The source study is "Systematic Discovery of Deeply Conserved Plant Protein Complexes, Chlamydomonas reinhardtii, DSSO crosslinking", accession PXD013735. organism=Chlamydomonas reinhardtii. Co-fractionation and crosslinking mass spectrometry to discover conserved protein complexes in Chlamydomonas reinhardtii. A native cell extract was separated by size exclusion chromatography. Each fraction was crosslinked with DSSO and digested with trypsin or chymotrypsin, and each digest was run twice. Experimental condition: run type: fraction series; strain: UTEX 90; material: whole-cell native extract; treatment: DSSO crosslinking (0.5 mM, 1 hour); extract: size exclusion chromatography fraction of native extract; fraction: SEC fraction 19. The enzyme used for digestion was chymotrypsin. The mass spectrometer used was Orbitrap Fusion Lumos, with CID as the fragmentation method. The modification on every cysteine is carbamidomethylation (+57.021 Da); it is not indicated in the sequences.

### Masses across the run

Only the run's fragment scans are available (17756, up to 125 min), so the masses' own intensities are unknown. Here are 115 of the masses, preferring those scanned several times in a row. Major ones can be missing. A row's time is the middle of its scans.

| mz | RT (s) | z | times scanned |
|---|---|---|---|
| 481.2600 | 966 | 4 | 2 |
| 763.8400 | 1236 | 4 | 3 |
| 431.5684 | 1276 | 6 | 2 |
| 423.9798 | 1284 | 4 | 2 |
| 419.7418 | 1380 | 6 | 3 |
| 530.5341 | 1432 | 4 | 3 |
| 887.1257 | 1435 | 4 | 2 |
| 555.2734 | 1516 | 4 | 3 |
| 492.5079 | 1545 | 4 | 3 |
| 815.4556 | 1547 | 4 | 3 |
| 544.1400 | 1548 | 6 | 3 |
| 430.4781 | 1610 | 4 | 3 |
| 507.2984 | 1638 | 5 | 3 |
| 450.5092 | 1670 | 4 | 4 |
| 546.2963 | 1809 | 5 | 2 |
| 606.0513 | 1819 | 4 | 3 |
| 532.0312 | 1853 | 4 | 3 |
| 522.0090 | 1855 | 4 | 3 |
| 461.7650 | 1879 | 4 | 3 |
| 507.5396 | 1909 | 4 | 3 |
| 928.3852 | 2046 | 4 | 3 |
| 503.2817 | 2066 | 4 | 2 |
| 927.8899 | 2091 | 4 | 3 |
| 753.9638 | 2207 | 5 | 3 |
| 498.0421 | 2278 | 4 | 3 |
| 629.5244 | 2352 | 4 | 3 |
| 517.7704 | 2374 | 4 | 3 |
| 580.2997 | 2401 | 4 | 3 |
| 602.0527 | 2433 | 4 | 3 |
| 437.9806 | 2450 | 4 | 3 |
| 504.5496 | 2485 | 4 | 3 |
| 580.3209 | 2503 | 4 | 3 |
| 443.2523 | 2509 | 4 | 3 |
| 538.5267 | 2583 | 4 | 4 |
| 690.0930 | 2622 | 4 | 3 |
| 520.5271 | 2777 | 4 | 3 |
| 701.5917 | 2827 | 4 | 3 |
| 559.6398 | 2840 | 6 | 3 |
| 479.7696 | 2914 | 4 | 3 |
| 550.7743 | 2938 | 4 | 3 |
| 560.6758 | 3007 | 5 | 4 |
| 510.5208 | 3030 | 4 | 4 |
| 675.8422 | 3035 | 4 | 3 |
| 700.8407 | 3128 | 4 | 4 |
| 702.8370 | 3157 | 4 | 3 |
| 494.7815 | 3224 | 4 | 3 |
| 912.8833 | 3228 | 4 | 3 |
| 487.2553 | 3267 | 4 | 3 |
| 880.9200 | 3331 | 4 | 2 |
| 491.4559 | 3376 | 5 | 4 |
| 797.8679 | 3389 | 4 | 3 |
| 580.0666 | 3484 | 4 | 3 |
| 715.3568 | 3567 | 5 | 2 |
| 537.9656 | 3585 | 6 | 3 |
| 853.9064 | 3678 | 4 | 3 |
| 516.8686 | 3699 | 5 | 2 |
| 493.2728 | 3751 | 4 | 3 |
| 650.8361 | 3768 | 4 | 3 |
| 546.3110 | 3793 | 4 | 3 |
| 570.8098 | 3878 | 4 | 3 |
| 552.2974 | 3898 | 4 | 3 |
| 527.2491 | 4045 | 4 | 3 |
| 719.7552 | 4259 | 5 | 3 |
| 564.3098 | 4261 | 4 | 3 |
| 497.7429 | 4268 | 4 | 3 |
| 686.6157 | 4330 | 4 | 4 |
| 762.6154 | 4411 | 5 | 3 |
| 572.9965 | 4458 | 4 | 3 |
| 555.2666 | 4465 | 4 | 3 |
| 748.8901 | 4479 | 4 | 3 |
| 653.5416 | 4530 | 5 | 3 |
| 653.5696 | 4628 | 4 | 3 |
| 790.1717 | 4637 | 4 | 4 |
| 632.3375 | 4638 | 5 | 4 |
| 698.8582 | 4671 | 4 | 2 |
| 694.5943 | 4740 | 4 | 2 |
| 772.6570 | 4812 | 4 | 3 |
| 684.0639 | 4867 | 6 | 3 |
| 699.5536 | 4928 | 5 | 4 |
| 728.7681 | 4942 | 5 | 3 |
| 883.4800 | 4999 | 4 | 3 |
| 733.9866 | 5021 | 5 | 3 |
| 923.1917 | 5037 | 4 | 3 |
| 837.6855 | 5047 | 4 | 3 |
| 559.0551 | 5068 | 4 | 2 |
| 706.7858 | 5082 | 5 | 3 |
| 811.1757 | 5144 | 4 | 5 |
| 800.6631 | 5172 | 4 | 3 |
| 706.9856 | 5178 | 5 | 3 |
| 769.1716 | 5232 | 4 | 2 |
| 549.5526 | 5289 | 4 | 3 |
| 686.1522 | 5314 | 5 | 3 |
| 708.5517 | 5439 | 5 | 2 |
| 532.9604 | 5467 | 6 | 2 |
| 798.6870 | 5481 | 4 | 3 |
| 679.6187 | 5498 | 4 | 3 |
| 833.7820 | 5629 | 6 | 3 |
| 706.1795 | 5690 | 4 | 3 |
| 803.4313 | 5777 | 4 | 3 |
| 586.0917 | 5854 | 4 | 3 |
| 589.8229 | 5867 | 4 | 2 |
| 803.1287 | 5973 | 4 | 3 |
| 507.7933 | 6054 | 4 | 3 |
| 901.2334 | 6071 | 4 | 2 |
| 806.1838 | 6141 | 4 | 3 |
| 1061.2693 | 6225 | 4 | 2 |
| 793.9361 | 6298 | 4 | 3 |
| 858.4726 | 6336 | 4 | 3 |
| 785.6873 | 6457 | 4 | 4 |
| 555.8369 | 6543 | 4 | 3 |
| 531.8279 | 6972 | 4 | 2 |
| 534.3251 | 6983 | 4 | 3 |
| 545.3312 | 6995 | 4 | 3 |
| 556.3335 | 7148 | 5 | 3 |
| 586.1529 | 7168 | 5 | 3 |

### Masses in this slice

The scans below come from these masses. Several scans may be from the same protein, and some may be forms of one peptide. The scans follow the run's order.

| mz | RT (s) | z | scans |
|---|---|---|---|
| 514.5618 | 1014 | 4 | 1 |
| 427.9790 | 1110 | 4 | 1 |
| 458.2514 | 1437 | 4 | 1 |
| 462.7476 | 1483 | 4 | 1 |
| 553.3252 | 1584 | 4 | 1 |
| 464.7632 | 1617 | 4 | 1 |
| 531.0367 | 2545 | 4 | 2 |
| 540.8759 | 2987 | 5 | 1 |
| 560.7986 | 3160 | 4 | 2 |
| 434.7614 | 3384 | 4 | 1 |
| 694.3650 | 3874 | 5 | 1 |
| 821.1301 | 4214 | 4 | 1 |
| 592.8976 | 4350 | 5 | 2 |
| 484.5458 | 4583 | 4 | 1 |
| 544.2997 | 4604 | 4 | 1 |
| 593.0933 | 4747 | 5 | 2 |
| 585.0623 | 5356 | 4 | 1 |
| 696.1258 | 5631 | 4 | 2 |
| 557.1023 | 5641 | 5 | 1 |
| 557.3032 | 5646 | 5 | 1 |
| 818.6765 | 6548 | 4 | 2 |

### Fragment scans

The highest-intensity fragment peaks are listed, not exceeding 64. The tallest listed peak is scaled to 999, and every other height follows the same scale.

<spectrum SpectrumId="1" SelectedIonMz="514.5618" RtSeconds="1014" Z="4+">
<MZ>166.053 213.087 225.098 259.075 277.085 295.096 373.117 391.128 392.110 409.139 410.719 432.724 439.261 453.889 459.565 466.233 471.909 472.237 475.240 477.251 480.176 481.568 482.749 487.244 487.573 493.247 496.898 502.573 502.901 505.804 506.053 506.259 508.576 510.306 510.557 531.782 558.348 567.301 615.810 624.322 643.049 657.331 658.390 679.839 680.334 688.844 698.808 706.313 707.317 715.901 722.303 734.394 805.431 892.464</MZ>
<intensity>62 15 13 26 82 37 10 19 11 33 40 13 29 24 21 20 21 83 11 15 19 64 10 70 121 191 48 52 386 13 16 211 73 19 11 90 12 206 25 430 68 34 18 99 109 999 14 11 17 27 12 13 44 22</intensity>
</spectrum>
Hits:
1) KGIKVVDAESKQKVRKEL | 60%
Protein: Uncharacterized protein (CHLRE_06g306100v5, A0A2K3DRB9), if the peptide is right
Ions assigned: 558.348 = y9^2; 658.390 = y11^2; 439.261 = y11^3; 715.901 = y12^2; 643.049 = y17^3; 510.306 = precursor-NH3^4; 510.557 = precursor-NH3^4 13C

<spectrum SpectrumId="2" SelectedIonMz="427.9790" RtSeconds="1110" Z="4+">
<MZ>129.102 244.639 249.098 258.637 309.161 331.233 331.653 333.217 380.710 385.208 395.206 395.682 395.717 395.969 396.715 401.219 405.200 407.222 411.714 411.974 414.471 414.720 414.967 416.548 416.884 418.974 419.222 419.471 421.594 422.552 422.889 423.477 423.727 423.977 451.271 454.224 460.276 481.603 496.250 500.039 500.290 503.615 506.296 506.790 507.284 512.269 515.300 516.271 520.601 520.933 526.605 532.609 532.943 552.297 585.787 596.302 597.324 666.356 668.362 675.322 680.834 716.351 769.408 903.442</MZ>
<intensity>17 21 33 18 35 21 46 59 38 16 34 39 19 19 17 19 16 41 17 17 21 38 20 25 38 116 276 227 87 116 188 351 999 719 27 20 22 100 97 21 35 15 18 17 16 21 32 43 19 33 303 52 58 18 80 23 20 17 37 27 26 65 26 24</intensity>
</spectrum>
Hits:
1) EHRQEQIKAEEAKL | 90%
Protein: Fibronectin type-III domain-containing protein (CHLRE_08g383101v5, A0A2K3DI75)
Ions assigned: 331.233 = y3; 460.276 = y4; 451.271 = y8^2; 515.300 = y9^2; 481.603 = y12^3; 395.717 = y13^4; 526.605 = b13^3; 506.296 = y9-H2O^2; 506.790 = y9-NH3^2; 249.098 = b2-H2O; 405.200 = b3-H2O; 331.653 = b5-H2O^2; 395.682 = b6-H2O^2; 903.442 = b7-H2O; 516.271 = b8-H2O^2; 680.834 = b11-H2O^2; 716.351 = b12-H2O^2; 423.477 = precursor-H2O^4; 423.727 = precursor-NH3^4; 395.969 = y13^4 13C; 423.977 = precursor-NH3^4 13C

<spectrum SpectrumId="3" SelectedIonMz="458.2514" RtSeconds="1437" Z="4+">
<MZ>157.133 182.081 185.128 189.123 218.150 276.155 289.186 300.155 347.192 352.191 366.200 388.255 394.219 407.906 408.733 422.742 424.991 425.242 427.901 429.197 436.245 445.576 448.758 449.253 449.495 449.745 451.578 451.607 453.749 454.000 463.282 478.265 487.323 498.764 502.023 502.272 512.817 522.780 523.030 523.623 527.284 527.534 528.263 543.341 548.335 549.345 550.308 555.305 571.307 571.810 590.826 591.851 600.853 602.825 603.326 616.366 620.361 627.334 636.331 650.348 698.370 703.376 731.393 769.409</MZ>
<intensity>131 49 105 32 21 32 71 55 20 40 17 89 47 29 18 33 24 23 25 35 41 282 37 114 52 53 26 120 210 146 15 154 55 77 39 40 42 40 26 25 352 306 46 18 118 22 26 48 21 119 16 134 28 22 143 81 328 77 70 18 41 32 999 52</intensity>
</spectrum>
Hits:
1) DKARQGATPALATAPKAY | 90%
Protein: Nop domain-containing protein (CHLRE_10g441400v5, A0A2K3DAI9)
Ions assigned: 182.081 = y1; 478.265 = y4; 650.348 = y6; 498.764 = b10^2; 555.305 = b11^2; 590.826 = b12^2; 394.219 = b12^3; 427.901 = b13^3; 451.578 = b14^3; 550.308 = b17^3; 703.376 = y7-H2O; 352.191 = y7-H2O^2; 408.733 = y8-H2O^2; 453.749 = precursor-H2O^4; 454.000 = precursor-H2O^4 13C

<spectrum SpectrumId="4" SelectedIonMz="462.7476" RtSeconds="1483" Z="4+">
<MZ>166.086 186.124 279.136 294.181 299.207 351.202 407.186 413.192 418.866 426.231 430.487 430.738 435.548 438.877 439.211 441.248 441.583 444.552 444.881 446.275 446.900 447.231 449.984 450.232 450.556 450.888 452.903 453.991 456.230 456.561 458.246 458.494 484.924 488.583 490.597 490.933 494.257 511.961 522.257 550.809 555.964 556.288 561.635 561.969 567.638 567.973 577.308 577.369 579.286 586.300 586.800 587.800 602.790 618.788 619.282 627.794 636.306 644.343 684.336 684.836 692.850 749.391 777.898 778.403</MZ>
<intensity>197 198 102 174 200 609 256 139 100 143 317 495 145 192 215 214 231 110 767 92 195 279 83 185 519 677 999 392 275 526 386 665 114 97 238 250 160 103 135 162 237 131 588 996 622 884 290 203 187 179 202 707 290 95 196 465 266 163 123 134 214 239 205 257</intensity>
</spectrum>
Hits:
1) EGERARTKDNNLLGKF | 90%
Protein: Heat shock 70 kDa protein (HSP70, P25840)
Ions assigned: 166.086 = y1; 294.181 = y2; 351.202 = y3; 577.369 = y5; 430.487 = y15^4; 579.286 = b10^2; 636.306 = b11^2; 692.850 = b12^2; 749.391 = b13^2; 777.898 = b14^2; 561.635 = b15^3; 446.275 = y4-H2O; 627.794 = b11-NH3^2; 684.336 = b12-NH3^2; 458.246 = precursor-H2O^4; 458.494 = precursor-NH3^4; 299.207 = int LGK; 430.738 = y15^4 13C; 561.969 = b15^3 13C; 684.836 = b12-NH3^2 13C; 778.403 = b14^2 13C

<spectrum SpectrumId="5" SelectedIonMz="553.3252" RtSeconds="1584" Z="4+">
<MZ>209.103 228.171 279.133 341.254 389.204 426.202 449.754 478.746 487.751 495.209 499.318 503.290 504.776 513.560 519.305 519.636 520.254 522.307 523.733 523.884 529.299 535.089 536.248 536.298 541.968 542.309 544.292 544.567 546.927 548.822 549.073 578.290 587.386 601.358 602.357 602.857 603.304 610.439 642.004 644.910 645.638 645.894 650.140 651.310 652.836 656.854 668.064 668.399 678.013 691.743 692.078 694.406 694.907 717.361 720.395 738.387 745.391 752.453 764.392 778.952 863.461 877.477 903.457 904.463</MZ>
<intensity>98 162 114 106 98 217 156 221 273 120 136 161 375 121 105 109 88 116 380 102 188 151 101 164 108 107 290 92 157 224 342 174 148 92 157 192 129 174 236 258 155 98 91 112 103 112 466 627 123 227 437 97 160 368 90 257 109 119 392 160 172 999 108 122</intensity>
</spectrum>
Hits:
1) HASLIGQSQPKYKGKISRVL | 90%
Protein: Nop domain-containing protein (CHLRE_10g441400v5, A0A2K3DAI9)
Ions assigned: 587.386 = y5; 644.910 = y11^2; 752.453 = y13^2; 601.358 = y16^3; 668.064 = y18^3; 691.743 = y19^3; 209.103 = b2; 522.307 = b5; 541.968 = b15^3; 904.463 = b9-H2O; 548.822 = precursor-H2O^4; 549.073 = precursor-NH3^4; 668.399 = y18^3 13C; 692.078 = y19^3 13C

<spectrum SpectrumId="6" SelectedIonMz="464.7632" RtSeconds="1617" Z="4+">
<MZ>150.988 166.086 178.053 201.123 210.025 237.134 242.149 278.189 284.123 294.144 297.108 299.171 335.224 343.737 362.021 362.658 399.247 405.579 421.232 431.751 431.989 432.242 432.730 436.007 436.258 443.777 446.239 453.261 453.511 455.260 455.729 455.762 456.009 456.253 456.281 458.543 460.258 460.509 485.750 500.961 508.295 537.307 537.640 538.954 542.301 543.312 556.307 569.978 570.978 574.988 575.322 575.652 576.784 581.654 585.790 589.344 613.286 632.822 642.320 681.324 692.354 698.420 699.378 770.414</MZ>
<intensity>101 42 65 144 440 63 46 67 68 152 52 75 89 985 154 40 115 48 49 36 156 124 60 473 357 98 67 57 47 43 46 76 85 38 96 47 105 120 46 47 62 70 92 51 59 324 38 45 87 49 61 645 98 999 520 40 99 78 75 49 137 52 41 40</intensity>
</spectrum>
Hits:
1) DLQREKAEAEKRAAKL | 90%
Protein: Uncharacterized protein (CHLRE_06g306100v5, A0A2K3DRB9)
Ions assigned: 343.737 = y6^2; 443.777 = y8^2; 508.295 = y9^2; 405.579 = y11^3; 543.312 = y14^3; 436.007 = y15^4; 642.320 = b5; 770.414 = b6; 421.232 = b7^2; 485.750 = b8^2; 585.790 = b10^2; 575.652 = b15^3; 335.224 = y6-NH3^2; 576.784 = b10-H2O^2; 201.123 = a2; 460.258 = precursor-H2O^4; 460.509 = precursor-NH3^4; 242.149 = int LQ; 542.301 = int QREK; 436.258 = y15^4 13C

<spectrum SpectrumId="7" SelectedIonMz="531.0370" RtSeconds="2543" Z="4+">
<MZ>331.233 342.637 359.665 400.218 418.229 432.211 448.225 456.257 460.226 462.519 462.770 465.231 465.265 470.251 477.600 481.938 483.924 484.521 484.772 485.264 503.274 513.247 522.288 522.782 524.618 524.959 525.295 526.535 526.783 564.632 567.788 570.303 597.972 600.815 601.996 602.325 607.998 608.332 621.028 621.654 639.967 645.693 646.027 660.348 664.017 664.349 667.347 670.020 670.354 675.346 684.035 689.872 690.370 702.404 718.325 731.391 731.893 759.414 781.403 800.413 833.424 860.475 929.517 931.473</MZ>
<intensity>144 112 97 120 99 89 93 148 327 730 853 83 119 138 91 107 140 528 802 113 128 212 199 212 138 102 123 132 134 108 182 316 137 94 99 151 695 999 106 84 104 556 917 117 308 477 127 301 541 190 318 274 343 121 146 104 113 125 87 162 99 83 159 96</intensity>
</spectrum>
Hits:
1) ADILEHRQEQIKAEEAKL | 95%
Protein: Fibronectin type-III domain-containing protein (CHLRE_08g383101v5, A0A2K3DI75)
Ions assigned: 331.233 = y3; 660.348 = y6; 570.303 = y14^3; 607.998 = y15^3; 645.693 = y16^3; 484.521 = y16^4; 684.035 = y17^3; 418.229 = b7^2; 667.347 = b11^2; 731.391 = b12^2; 931.473 = b16^2; 664.017 = b17^3; 526.535 = precursor-H2O^4; 526.783 = precursor-NH3^4; 484.772 = y16^4 13C; 608.332 = y15^3 13C; 646.027 = y16^3 13C; 664.349 = b17^3 13C; 731.893 = b12^2 13C

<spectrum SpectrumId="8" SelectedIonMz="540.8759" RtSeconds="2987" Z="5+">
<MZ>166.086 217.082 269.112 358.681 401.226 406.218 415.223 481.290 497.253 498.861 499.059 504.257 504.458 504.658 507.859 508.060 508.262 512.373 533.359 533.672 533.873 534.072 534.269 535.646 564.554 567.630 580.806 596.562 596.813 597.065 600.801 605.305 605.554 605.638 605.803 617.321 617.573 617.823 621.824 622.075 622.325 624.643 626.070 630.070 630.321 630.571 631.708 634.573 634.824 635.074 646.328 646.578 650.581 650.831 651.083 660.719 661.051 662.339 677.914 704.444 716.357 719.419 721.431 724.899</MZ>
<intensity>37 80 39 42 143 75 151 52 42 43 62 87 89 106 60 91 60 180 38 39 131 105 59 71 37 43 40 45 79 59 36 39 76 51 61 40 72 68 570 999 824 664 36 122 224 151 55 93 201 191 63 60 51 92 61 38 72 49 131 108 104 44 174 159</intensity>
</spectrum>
Hits:
1) TDTERLIGDAAKNQVAM[Oxidation]NPRHTVF | 60%
Protein: Heat shock 70 kDa protein (HSP70, P25840), if the peptide is right
Ions assigned: 166.086 = y1; 605.638 = y16^3; 624.643 = y17^3; 662.339 = y18^3; 217.082 = b2; 716.357 = b6; 358.681 = b6^2; 415.223 = b7^2; 406.218 = b7-H2O^2

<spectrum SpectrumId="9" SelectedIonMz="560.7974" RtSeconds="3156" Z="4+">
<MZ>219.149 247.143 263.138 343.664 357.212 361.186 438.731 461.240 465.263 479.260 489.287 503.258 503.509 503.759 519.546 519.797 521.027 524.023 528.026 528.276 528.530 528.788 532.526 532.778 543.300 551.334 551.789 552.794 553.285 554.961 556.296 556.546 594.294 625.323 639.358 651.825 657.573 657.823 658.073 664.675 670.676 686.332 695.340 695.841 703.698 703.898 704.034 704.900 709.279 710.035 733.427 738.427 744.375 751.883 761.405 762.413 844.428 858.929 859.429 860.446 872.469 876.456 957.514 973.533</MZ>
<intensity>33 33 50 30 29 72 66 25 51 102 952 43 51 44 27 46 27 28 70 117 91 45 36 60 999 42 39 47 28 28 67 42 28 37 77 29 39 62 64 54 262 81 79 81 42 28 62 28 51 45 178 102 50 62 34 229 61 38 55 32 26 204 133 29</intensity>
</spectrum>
Hits:
1) ERERDFTPVTASIVDRHVL | 90%
Protein: Light-independent protochlorophyllide reductase subunit B (chlB, P36437)
Ions assigned: 639.358 = y5; 738.427 = y6; 343.664 = b5^2; 651.825 = b11^2; 695.340 = b12^2; 751.883 = b13^2; 858.929 = b15^2; 670.676 = b17^3; 703.698 = b18^3; 553.285 = b4-H2O; 556.296 = precursor-H2O^4; 556.546 = precursor-NH3^4; 695.841 = b12^2 13C; 704.034 = b18^3 13C; 859.429 = b15^2 13C

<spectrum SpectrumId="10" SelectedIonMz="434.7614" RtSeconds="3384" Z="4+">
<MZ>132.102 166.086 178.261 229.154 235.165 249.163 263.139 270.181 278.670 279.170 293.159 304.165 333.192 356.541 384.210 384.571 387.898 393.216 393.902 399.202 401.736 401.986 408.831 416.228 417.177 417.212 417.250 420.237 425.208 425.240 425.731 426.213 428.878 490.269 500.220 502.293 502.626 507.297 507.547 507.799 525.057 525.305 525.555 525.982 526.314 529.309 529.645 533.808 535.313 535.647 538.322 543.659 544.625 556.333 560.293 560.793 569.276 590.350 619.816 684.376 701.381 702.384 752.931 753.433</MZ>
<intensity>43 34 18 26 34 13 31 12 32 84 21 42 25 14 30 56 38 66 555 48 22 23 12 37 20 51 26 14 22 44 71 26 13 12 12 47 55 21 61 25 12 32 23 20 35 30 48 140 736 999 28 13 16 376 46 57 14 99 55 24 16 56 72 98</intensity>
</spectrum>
Hits:
1) LKRRGVPDSGIPDLVL with an M+1 precursor | 90%
Protein: Uncharacterized protein (CHLRE_16g651550v5, A8J9F6)
Ions assigned: 132.102 = y1; 556.333 = y5; 533.808 = b10^2; 590.350 = b11^2; 393.902 = b11^3; 752.931 = b14^2; 502.293 = b14^3; 535.313 = b15^3; 538.322 = y5-H2O; 425.240 = int PDLV; 502.626 = b14^3 13C; 535.647 = b15^3 13C; 753.433 = b14^2 13C

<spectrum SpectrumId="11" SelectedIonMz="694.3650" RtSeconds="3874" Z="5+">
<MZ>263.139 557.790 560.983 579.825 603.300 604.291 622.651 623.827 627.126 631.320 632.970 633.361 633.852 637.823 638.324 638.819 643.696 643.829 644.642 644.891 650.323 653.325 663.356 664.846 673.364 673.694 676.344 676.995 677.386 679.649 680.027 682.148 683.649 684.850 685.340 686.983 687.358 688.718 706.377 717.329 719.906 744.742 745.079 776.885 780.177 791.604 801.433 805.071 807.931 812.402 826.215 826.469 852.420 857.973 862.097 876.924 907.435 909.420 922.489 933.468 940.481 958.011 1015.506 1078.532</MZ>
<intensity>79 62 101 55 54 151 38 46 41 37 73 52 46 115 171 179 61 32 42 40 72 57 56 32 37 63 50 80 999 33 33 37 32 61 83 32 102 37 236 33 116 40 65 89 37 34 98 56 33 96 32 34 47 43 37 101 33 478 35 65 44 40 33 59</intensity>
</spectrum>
Hits:
1) DALQKEKVAAGDVIYIEANSGAVKRVGRCDAY with an M+1 precursor | 90%
Protein: RuvB-like helicase (CHLRE_09g414050v5, A8J4W8)
Ions assigned: 676.344 = y12^2; 776.885 = y14^2; 812.402 = y15^2; 876.924 = y16^2; 933.468 = y17^2; 622.651 = y17^3; 676.995 = y18^3; 805.071 = y22^3; 852.420 = y24^3; 685.340 = b6; 663.356 = b13^2; 719.906 = b14^2; 801.433 = b15^2; 857.973 = b16^2; 922.489 = b17^2; 958.011 = b18^2; 1078.532 = b21-NH3^2

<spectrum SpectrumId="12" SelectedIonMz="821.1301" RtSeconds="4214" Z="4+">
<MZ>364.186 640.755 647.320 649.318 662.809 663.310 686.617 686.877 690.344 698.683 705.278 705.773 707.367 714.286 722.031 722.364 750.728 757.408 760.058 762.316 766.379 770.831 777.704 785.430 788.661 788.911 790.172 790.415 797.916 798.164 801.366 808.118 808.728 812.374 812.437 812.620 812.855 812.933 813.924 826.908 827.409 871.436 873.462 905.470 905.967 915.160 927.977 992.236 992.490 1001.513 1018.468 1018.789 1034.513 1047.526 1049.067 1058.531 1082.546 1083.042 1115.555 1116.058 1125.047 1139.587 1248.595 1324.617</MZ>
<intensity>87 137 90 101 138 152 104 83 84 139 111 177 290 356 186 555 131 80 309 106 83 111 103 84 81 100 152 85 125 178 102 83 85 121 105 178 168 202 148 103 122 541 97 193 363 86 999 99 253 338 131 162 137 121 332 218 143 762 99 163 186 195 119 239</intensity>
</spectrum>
Hits:
1) IRDCSAM[Oxidation]DSNNFLDNVGVGEREGRLACPL | 90%
Protein: O-phosphoseryl-tRNA(Sec) selenium transferase (CHLRE_12g547750v5, A0A2K3D6E8)
Ions assigned: 707.367 = y13^2; 813.924 = y15^2; 871.436 = y16^2; 927.977 = y17^2; 1001.513 = y18^2; 1058.531 = y19^2; 1115.555 = y20^2; 640.755 = b11^2; 714.286 = b12^2; 770.831 = b13^2; 1018.468 = b27^3; 705.278 = b12-H2O^2; 705.773 = b12-NH3^2; 762.316 = b13-NH3^2; 1116.058 = y20^2 13C

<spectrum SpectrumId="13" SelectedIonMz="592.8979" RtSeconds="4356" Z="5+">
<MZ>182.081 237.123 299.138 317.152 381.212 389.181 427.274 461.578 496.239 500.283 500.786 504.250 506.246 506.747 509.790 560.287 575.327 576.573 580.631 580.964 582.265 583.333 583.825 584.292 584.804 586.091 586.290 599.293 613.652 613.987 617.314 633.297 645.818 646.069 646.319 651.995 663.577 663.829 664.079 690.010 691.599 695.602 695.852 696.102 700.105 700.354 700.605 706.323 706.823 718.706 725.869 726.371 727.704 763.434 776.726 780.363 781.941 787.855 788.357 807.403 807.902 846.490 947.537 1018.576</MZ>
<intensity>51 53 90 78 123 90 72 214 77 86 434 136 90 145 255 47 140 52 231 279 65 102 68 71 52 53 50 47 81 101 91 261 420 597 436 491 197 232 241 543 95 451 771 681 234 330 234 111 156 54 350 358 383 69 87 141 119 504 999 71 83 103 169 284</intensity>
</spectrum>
Hits:
1) ARTNGRDAIVRGDLEDVDNLFHDAKY | 90%
Protein: RuvB-like helicase (CHLRE_09g414050v5, A8J4W8)
Ions assigned: 182.081 = y1; 381.212 = y3; 496.239 = y4; 633.297 = y5; 317.152 = y5^2; 780.363 = y6; 504.250 = y8^2; 461.578 = b13^3; 580.631 = b16^3; 613.652 = b17^3; 651.995 = b18^3; 690.010 = b19^3; 727.704 = b20^3; 776.726 = b21^3; 580.964 = b16^3 13C; 613.987 = b17^3 13C

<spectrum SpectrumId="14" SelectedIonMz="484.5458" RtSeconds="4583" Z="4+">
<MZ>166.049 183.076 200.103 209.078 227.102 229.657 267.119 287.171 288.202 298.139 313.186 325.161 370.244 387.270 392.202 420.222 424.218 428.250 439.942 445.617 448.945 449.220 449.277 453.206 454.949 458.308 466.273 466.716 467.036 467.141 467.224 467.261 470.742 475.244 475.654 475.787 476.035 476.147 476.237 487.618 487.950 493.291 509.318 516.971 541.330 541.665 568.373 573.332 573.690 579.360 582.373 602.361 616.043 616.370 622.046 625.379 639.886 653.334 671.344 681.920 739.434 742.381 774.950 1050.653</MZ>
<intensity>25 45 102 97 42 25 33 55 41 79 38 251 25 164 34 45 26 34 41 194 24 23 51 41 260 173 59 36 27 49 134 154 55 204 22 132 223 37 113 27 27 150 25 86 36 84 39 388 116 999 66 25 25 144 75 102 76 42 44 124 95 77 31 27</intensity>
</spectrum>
Hits:
1) AQLPLEKKVELLDAVRL | 99%
Protein: Aldehyde dehydrogenase domain-containing protein (CHLRE_12g501050v5, A0A2K3D385)
Ions assigned: 288.202 = y2; 387.270 = y3; 458.308 = y4; 229.657 = y4^2; 573.332 = y5; 287.171 = y5^2; 509.318 = y13^3; 541.665 = y14^3; 579.360 = y15^3; 622.046 = y16^3; 200.103 = b2; 313.186 = b3; 625.379 = b11^2; 681.920 = b12^2; 454.949 = b12^3; 739.434 = b13^2; 493.291 = b13^3; 774.950 = b14^2; 516.971 = b14^3; 370.244 = y3-NH3; 183.076 = b2-NH3; 616.370 = b11-H2O^2

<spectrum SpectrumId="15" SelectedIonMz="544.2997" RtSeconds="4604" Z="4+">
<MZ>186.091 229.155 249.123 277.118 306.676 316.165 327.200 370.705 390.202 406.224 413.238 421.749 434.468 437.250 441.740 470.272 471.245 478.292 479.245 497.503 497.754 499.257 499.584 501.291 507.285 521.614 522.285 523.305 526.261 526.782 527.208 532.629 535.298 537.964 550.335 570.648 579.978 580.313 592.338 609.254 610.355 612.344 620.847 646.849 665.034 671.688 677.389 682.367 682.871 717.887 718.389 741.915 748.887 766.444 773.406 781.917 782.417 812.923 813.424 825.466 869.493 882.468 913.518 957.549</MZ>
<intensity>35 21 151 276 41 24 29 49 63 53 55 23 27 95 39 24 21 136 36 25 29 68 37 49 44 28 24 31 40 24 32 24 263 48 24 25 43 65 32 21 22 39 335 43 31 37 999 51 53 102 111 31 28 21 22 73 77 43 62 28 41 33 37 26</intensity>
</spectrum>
Hits:
1) RVNELQAADRTLEQIVRY | 90%
Protein: Light-independent protochlorophyllide reductase subunit B (chlB, P36437)
Ions assigned: 437.250 = y3; 550.335 = y4; 646.849 = y10^2; 682.367 = y11^2; 717.887 = y12^2; 781.917 = y13^2; 521.614 = y13^3; 499.257 = b4; 612.344 = b5; 306.676 = b5^2; 370.705 = b6^2; 406.224 = b7^2; 882.468 = b8; 441.740 = b8^2; 748.887 = b13^2; 812.923 = b14^2; 579.978 = b15^3; 665.034 = b17^3; 773.406 = y13-NH3^2; 580.313 = b15^3 13C; 682.871 = y11^2 13C; 718.389 = y12^2 13C; 782.417 = y13^2 13C; 813.424 = b14^2 13C

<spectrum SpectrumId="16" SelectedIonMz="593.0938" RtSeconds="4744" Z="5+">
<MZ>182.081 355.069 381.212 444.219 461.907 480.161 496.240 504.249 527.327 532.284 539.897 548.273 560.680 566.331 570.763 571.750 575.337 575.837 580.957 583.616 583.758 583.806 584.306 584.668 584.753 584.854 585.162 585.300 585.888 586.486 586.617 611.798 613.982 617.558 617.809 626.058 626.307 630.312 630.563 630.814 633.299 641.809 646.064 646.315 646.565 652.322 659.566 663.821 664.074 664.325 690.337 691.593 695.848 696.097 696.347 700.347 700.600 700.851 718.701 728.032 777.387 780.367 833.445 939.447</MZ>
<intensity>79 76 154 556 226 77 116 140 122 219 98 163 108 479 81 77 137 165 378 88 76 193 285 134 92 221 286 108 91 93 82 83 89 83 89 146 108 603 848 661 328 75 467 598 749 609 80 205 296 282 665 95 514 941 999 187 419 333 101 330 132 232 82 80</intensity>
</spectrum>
Relative to scan 13, the neutral mass is about 0.98 Da heavier. The peaks in common include scan 13's y1, y3, y4, y5, y6 and y8^2. Shifted by that mass, divided by the ion's charge: scan 13's b13^3 to 461.907, b16^3 to 580.957, b17^3 to 613.982, b18^3 to 652.322, b19^3 to 690.337.
Hits:
1) ARTN[Deamidated]GRDAIVRGDLEDVDNLFHDAKY | 75%
Protein: RuvB-like helicase (CHLRE_09g414050v5, A8J4W8), if the peptide is right
Ions assigned: 182.081 = y1; 381.212 = y3; 496.240 = y4; 633.299 = y5; 780.367 = y6; 504.249 = y8^2; 444.219 = b4; 461.907 = b13^3; 580.957 = b16^3; 613.982 = b17^3; 652.322 = b18^3; 690.337 = b19^3; 728.032 = b20^3

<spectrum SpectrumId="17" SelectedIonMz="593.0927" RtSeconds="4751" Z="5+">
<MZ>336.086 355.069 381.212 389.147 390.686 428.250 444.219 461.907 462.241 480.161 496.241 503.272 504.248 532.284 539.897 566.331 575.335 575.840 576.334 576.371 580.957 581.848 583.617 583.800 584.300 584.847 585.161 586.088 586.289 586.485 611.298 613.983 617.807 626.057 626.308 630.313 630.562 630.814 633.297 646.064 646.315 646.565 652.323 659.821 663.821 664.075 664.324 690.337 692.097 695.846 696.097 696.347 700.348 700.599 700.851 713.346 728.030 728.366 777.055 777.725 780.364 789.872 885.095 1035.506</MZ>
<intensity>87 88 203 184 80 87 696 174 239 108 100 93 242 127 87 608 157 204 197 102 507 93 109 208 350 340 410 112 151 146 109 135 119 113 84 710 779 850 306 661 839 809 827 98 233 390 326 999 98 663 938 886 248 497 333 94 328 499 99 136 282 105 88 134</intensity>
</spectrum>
Relative to scan 13, this peptide measures about 0.97 Da heavier. Recurring here: that scan's y3, y4, y5, y6 and y8^2. Moved by the same mass, divided by the ion's charge: that scan's b13^3 to 461.907, b16^3 to 580.957, b17^3 to 613.983, b18^3 to 652.323, b19^3 to 690.337.
Hits:
1) ARTN[Deamidated]GRDAIVRGDLEDVDNLFHDAKY | 75%
Protein: RuvB-like helicase (CHLRE_09g414050v5, A8J4W8), if the peptide is right
Ions assigned: 381.212 = y3; 496.241 = y4; 633.297 = y5; 780.364 = y6; 390.686 = y6^2; 504.248 = y8^2; 611.298 = y10^2; 789.872 = y13^2; 444.219 = b4; 461.907 = b13^3; 580.957 = b16^3; 613.983 = b17^3; 652.323 = b18^3; 690.337 = b19^3; 728.030 = b20^3; 777.055 = b21^3; 462.241 = b13^3 13C; 728.366 = b20^3 13C

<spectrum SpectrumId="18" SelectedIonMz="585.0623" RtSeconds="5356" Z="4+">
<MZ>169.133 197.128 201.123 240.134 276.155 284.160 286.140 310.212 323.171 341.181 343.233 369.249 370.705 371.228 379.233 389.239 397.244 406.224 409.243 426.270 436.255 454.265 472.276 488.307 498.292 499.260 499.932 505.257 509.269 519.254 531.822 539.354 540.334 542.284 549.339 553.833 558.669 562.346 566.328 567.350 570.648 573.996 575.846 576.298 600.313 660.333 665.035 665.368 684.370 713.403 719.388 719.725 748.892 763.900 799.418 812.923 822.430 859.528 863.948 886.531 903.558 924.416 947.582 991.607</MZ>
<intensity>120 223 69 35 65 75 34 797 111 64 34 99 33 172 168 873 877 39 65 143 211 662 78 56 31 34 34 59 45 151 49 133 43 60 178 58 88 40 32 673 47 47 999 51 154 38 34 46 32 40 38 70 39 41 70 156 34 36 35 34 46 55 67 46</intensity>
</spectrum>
Relative to scan 15, the neutral mass is about 163.05 Da heavier. Recurring here: scan 15's b4, b6^2, b7^2, b13^2, b14^2 and b17^3. Shifted by that mass, divided by the ion's charge: scan 15's y3 to 600.313 (y4 here), y11^2 to 763.900 (y12^2 here), y12^2 to 799.418 (y13^2 here).
Hits:
1) RVNELQAADRTLEQIVRYY | 90%
Protein: Light-independent protochlorophyllide reductase subunit B (chlB, P36437)
Ions assigned: 600.313 = y4; 713.403 = y5; 763.900 = y12^2; 799.418 = y13^2; 499.260 = b4; 370.705 = b6^2; 406.224 = b7^2; 684.370 = b12^2; 748.892 = b13^2; 812.923 = b14^2; 542.284 = b14^3; 665.035 = b17^3; 719.388 = b18^3; 665.368 = b17^3 13C; 719.725 = b18^3 13C

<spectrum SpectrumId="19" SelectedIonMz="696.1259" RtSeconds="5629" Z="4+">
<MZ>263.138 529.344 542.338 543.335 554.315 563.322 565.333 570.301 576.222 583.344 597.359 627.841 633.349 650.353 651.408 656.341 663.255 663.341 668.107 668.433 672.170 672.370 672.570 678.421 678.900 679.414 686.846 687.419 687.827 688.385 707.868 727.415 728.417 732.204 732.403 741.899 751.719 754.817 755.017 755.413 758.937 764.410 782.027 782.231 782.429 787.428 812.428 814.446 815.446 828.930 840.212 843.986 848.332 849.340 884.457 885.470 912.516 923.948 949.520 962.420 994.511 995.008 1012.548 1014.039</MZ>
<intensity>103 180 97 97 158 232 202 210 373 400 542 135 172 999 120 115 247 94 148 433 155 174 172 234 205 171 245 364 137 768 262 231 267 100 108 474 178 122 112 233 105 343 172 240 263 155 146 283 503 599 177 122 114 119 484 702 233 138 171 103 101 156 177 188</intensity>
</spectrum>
Hits:
1) RGLQSNVEKLELDVGRAEEEIRQL | 90%
Protein: Fibronectin type-III domain-containing protein (CHLRE_08g383101v5, A0A2K3DI75)
Ions assigned: 529.344 = y4; 787.428 = y6; 650.353 = y11^2; 707.868 = y12^2; 764.410 = y13^2; 828.930 = y14^2; 885.470 = y15^2; 949.520 = y16^2; 633.349 = y16^3; 1014.039 = y17^2; 656.341 = b6; 755.413 = b7; 884.457 = b8; 1012.548 = b9; 563.322 = b10^2; 627.841 = b11^2; 741.899 = b13^2; 751.719 = b20^3; 554.315 = b10-H2O^2; 782.429 = b14-H2O^2; 727.415 = a7

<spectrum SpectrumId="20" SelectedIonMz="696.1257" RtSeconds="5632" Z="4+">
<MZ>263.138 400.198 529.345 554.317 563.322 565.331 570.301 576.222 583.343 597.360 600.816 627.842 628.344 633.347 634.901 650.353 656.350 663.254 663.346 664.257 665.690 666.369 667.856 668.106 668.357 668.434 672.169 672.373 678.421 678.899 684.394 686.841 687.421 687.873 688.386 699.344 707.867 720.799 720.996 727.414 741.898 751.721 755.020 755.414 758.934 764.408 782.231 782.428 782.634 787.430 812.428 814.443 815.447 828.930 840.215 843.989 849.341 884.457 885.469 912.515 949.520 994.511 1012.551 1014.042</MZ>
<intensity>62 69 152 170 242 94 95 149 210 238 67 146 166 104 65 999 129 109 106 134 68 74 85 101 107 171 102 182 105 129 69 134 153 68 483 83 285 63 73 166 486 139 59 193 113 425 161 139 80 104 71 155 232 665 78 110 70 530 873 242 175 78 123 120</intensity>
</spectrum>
The same precursor as scan 19 and at about the same time. Recurring here: scan 19's y11^2, y12^2, y13^2, y14^2, y15^2, y16^2, y16^3 and y17^2.
Hits:
1) RGLQSNVEKLELDVGRAEEEIRQL | 90%
Protein: Fibronectin type-III domain-containing protein (CHLRE_08g383101v5, A0A2K3DI75)
Ions assigned: 529.345 = y4; 787.430 = y6; 600.816 = y10^2; 650.353 = y11^2; 707.867 = y12^2; 764.408 = y13^2; 828.930 = y14^2; 885.469 = y15^2; 949.520 = y16^2; 633.347 = y16^3; 1014.042 = y17^2; 656.350 = b6; 755.414 = b7; 884.457 = b8; 1012.551 = b9; 563.322 = b10^2; 627.842 = b11^2; 741.898 = b13^2; 665.690 = b18^3; 751.721 = b20^3; 554.317 = b10-H2O^2; 782.428 = b14-H2O^2; 628.344 = b11^2 13C

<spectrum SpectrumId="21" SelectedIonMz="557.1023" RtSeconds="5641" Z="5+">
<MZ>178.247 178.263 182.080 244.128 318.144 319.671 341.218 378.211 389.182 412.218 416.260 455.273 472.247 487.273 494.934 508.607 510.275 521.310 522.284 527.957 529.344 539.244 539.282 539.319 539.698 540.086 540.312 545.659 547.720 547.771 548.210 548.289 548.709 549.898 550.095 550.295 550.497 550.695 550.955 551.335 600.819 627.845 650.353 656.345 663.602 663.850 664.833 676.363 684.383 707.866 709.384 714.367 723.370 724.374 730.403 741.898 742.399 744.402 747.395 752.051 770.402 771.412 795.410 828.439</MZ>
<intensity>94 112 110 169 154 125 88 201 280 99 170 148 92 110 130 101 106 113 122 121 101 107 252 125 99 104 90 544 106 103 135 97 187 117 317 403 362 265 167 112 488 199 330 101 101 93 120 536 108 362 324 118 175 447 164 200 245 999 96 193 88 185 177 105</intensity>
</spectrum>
Same neutral mass as scan 19, at another charge and at about the same time. Recurring here: scan 19's b6, b11^2, b13^2, y4, y11^2 and y12^2.
Hits:
1) RGLQSNVEKLELDVGRAEEEIRQL | 90%
Protein: Fibronectin type-III domain-containing protein (CHLRE_08g383101v5, A0A2K3DI75)
Ions assigned: 416.260 = y3; 529.344 = y4; 600.819 = y10^2; 650.353 = y11^2; 707.866 = y12^2; 472.247 = y12^3; 676.363 = y17^3; 709.384 = y18^3; 747.395 = y19^3; 455.273 = b4; 656.345 = b6; 378.211 = b7^2; 627.845 = b11^2; 684.383 = b12^2; 741.898 = b13^2; 494.934 = b13^3; 527.957 = b14^3; 770.402 = y6-NH3; 319.671 = b6-H2O^2; 742.399 = b13^2 13C

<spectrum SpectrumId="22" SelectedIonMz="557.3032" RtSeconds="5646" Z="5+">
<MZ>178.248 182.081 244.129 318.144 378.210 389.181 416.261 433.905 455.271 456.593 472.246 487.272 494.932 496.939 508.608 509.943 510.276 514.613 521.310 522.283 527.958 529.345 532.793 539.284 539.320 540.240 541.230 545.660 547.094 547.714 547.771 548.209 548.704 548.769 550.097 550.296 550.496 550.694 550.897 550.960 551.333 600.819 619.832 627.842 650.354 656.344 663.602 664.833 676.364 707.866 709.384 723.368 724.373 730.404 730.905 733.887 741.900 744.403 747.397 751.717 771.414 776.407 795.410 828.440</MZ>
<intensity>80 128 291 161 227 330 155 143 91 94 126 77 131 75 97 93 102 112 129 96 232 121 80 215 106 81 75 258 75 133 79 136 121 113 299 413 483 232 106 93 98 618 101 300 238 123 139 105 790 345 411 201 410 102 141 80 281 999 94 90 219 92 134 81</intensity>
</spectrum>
Hits:
1) RGLQSNVEKLELDVGRAEEEIRQL with an M+1 precursor | 90%
Protein: Fibronectin type-III domain-containing protein (CHLRE_08g383101v5, A0A2K3DI75)
Ions assigned: 416.261 = y3; 529.345 = y4; 600.819 = y10^2; 650.354 = y11^2; 433.905 = y11^3; 707.866 = y12^2; 472.246 = y12^3; 509.943 = y13^3; 676.364 = y17^3; 709.384 = y18^3; 747.397 = y19^3; 776.407 = y20^3; 455.271 = b4; 656.344 = b6; 378.210 = b7^2; 627.842 = b11^2; 456.593 = b12^3; 741.900 = b13^2; 494.932 = b13^3; 527.958 = b14^3; 751.717 = b20^3; 510.276 = y13^3 13C

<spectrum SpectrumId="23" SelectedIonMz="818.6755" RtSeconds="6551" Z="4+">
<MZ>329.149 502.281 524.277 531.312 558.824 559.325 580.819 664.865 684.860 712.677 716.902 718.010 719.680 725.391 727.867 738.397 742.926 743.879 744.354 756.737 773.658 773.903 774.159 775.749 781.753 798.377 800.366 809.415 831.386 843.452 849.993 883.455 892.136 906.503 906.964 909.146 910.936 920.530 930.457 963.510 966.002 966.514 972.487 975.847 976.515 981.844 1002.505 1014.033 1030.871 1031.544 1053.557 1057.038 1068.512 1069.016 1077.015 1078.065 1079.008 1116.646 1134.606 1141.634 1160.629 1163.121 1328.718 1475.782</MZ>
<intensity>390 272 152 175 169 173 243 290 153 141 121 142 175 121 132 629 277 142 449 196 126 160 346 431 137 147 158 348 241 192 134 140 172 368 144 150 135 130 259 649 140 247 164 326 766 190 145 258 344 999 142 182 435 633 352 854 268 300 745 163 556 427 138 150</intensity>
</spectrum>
Hits:
1) VPVPDSANLGPLPAFPSPASSIQVVSGSASIFY | 60%
Protein: Uncharacterized protein (CHLRE_07g346950v5, A0A2K3DL28), if the peptide is right
Ions assigned: 329.149 = y2; 744.354 = y7; 831.386 = y8; 930.457 = y9; 1160.629 = b12; 1328.718 = b14; 1475.782 = b15

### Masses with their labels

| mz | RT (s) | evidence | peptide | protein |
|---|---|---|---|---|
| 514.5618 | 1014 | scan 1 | KGIKVVDAESKQKVRKEL (uncertain) | Uncharacterized protein (A0A2K3DRB9), if the peptide is right |
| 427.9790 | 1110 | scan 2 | EHRQEQIKAEEAKL | Fibronectin type-III domain-containing protein (A0A2K3DI75) |
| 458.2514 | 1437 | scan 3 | DKARQGATPALATAPKAY | Nop domain-containing protein (A0A2K3DAI9) |
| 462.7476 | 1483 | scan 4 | EGERARTKDNNLLGKF | HSP70 |
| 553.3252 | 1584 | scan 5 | HASLIGQSQPKYKGKISRVL | Nop domain-containing protein (A0A2K3DAI9) |
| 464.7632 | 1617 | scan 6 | DLQREKAEAEKRAAKL | Uncharacterized protein (A0A2K3DRB9) |
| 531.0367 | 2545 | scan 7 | ADILEHRQEQIKAEEAKL | Fibronectin type-III domain-containing protein (A0A2K3DI75) |
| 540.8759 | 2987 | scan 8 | TDTERLIGDAAKNQVAM[Oxidation]NPRHTVF (uncertain) | HSP70, if the peptide is right |
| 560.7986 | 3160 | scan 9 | ERERDFTPVTASIVDRHVL | chlB |
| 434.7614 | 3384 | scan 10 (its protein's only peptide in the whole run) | LKRRGVPDSGIPDLVL with an M+1 precursor | Uncharacterized protein (A8J9F6) (rests on one peptide) |
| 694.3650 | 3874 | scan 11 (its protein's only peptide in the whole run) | DALQKEKVAAGDVIYIEANSGAVKRVGRCDAY with an M+1 precursor | RuvB-like helicase (A8J4W8) (rests on one peptide) |
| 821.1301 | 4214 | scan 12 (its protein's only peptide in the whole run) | IRDCSAM[Oxidation]DSNNFLDNVGVGEREGRLACPL | O-phosphoseryl-tRNA(Sec) selenium transferase (A0A2K3D6E8) (rests on one peptide) |
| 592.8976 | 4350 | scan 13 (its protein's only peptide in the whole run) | ARTNGRDAIVRGDLEDVDNLFHDAKY | RuvB-like helicase (A8J4W8) (rests on one peptide) |
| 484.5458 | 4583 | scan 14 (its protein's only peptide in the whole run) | AQLPLEKKVELLDAVRL | Aldehyde dehydrogenase domain-containing protein (A0A2K3D385) (rests on one peptide) |
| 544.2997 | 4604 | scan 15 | RVNELQAADRTLEQIVRY | chlB |
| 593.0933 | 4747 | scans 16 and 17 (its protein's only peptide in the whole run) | ARTN[Deamidated]GRDAIVRGDLEDVDNLFHDAKY (uncertain) | RuvB-like helicase (A8J4W8), if the peptide is right (rests on one peptide) |
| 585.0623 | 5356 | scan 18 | RVNELQAADRTLEQIVRYY | chlB |
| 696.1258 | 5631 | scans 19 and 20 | RGLQSNVEKLELDVGRAEEEIRQL | Fibronectin type-III domain-containing protein (A0A2K3DI75) |
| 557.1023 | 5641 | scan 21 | RGLQSNVEKLELDVGRAEEEIRQL | Fibronectin type-III domain-containing protein (A0A2K3DI75) |
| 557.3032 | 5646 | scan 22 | RGLQSNVEKLELDVGRAEEEIRQL with an M+1 precursor | Fibronectin type-III domain-containing protein (A0A2K3DI75) |
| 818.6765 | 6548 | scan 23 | VPVPDSANLGPLPAFPSPASSIQVVSGSASIFY (uncertain) | Uncharacterized protein (A0A2K3DL28), if the peptide is right |

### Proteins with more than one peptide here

- Scans 2, 7, 19, 20, 21 and 22: 3 peptides of Fibronectin type-III domain-containing protein (CHLRE_08g383101v5, A0A2K3DI75). These scans cover residues 72-113 of its 162 residues.
- Scans 3 and 5: 2 peptides of Nop domain-containing protein (CHLRE_10g441400v5, A0A2K3DAI9). These scans cover residues 342-361 and 419-436 of its 508 residues.
- Scans 9, 15 and 18: 3 peptides of Light-independent protochlorophyllide reductase subunit B (chlB, P36437). These scans cover residues 47-65 and 223-241 of its 687 residues.
- Scans 11 and 13: 2 peptides of RuvB-like helicase (CHLRE_09g414050v5, A8J4W8). These scans cover residues 178-209 and 416-441 of its 455 residues. Scans 16 and 17 may belong here too.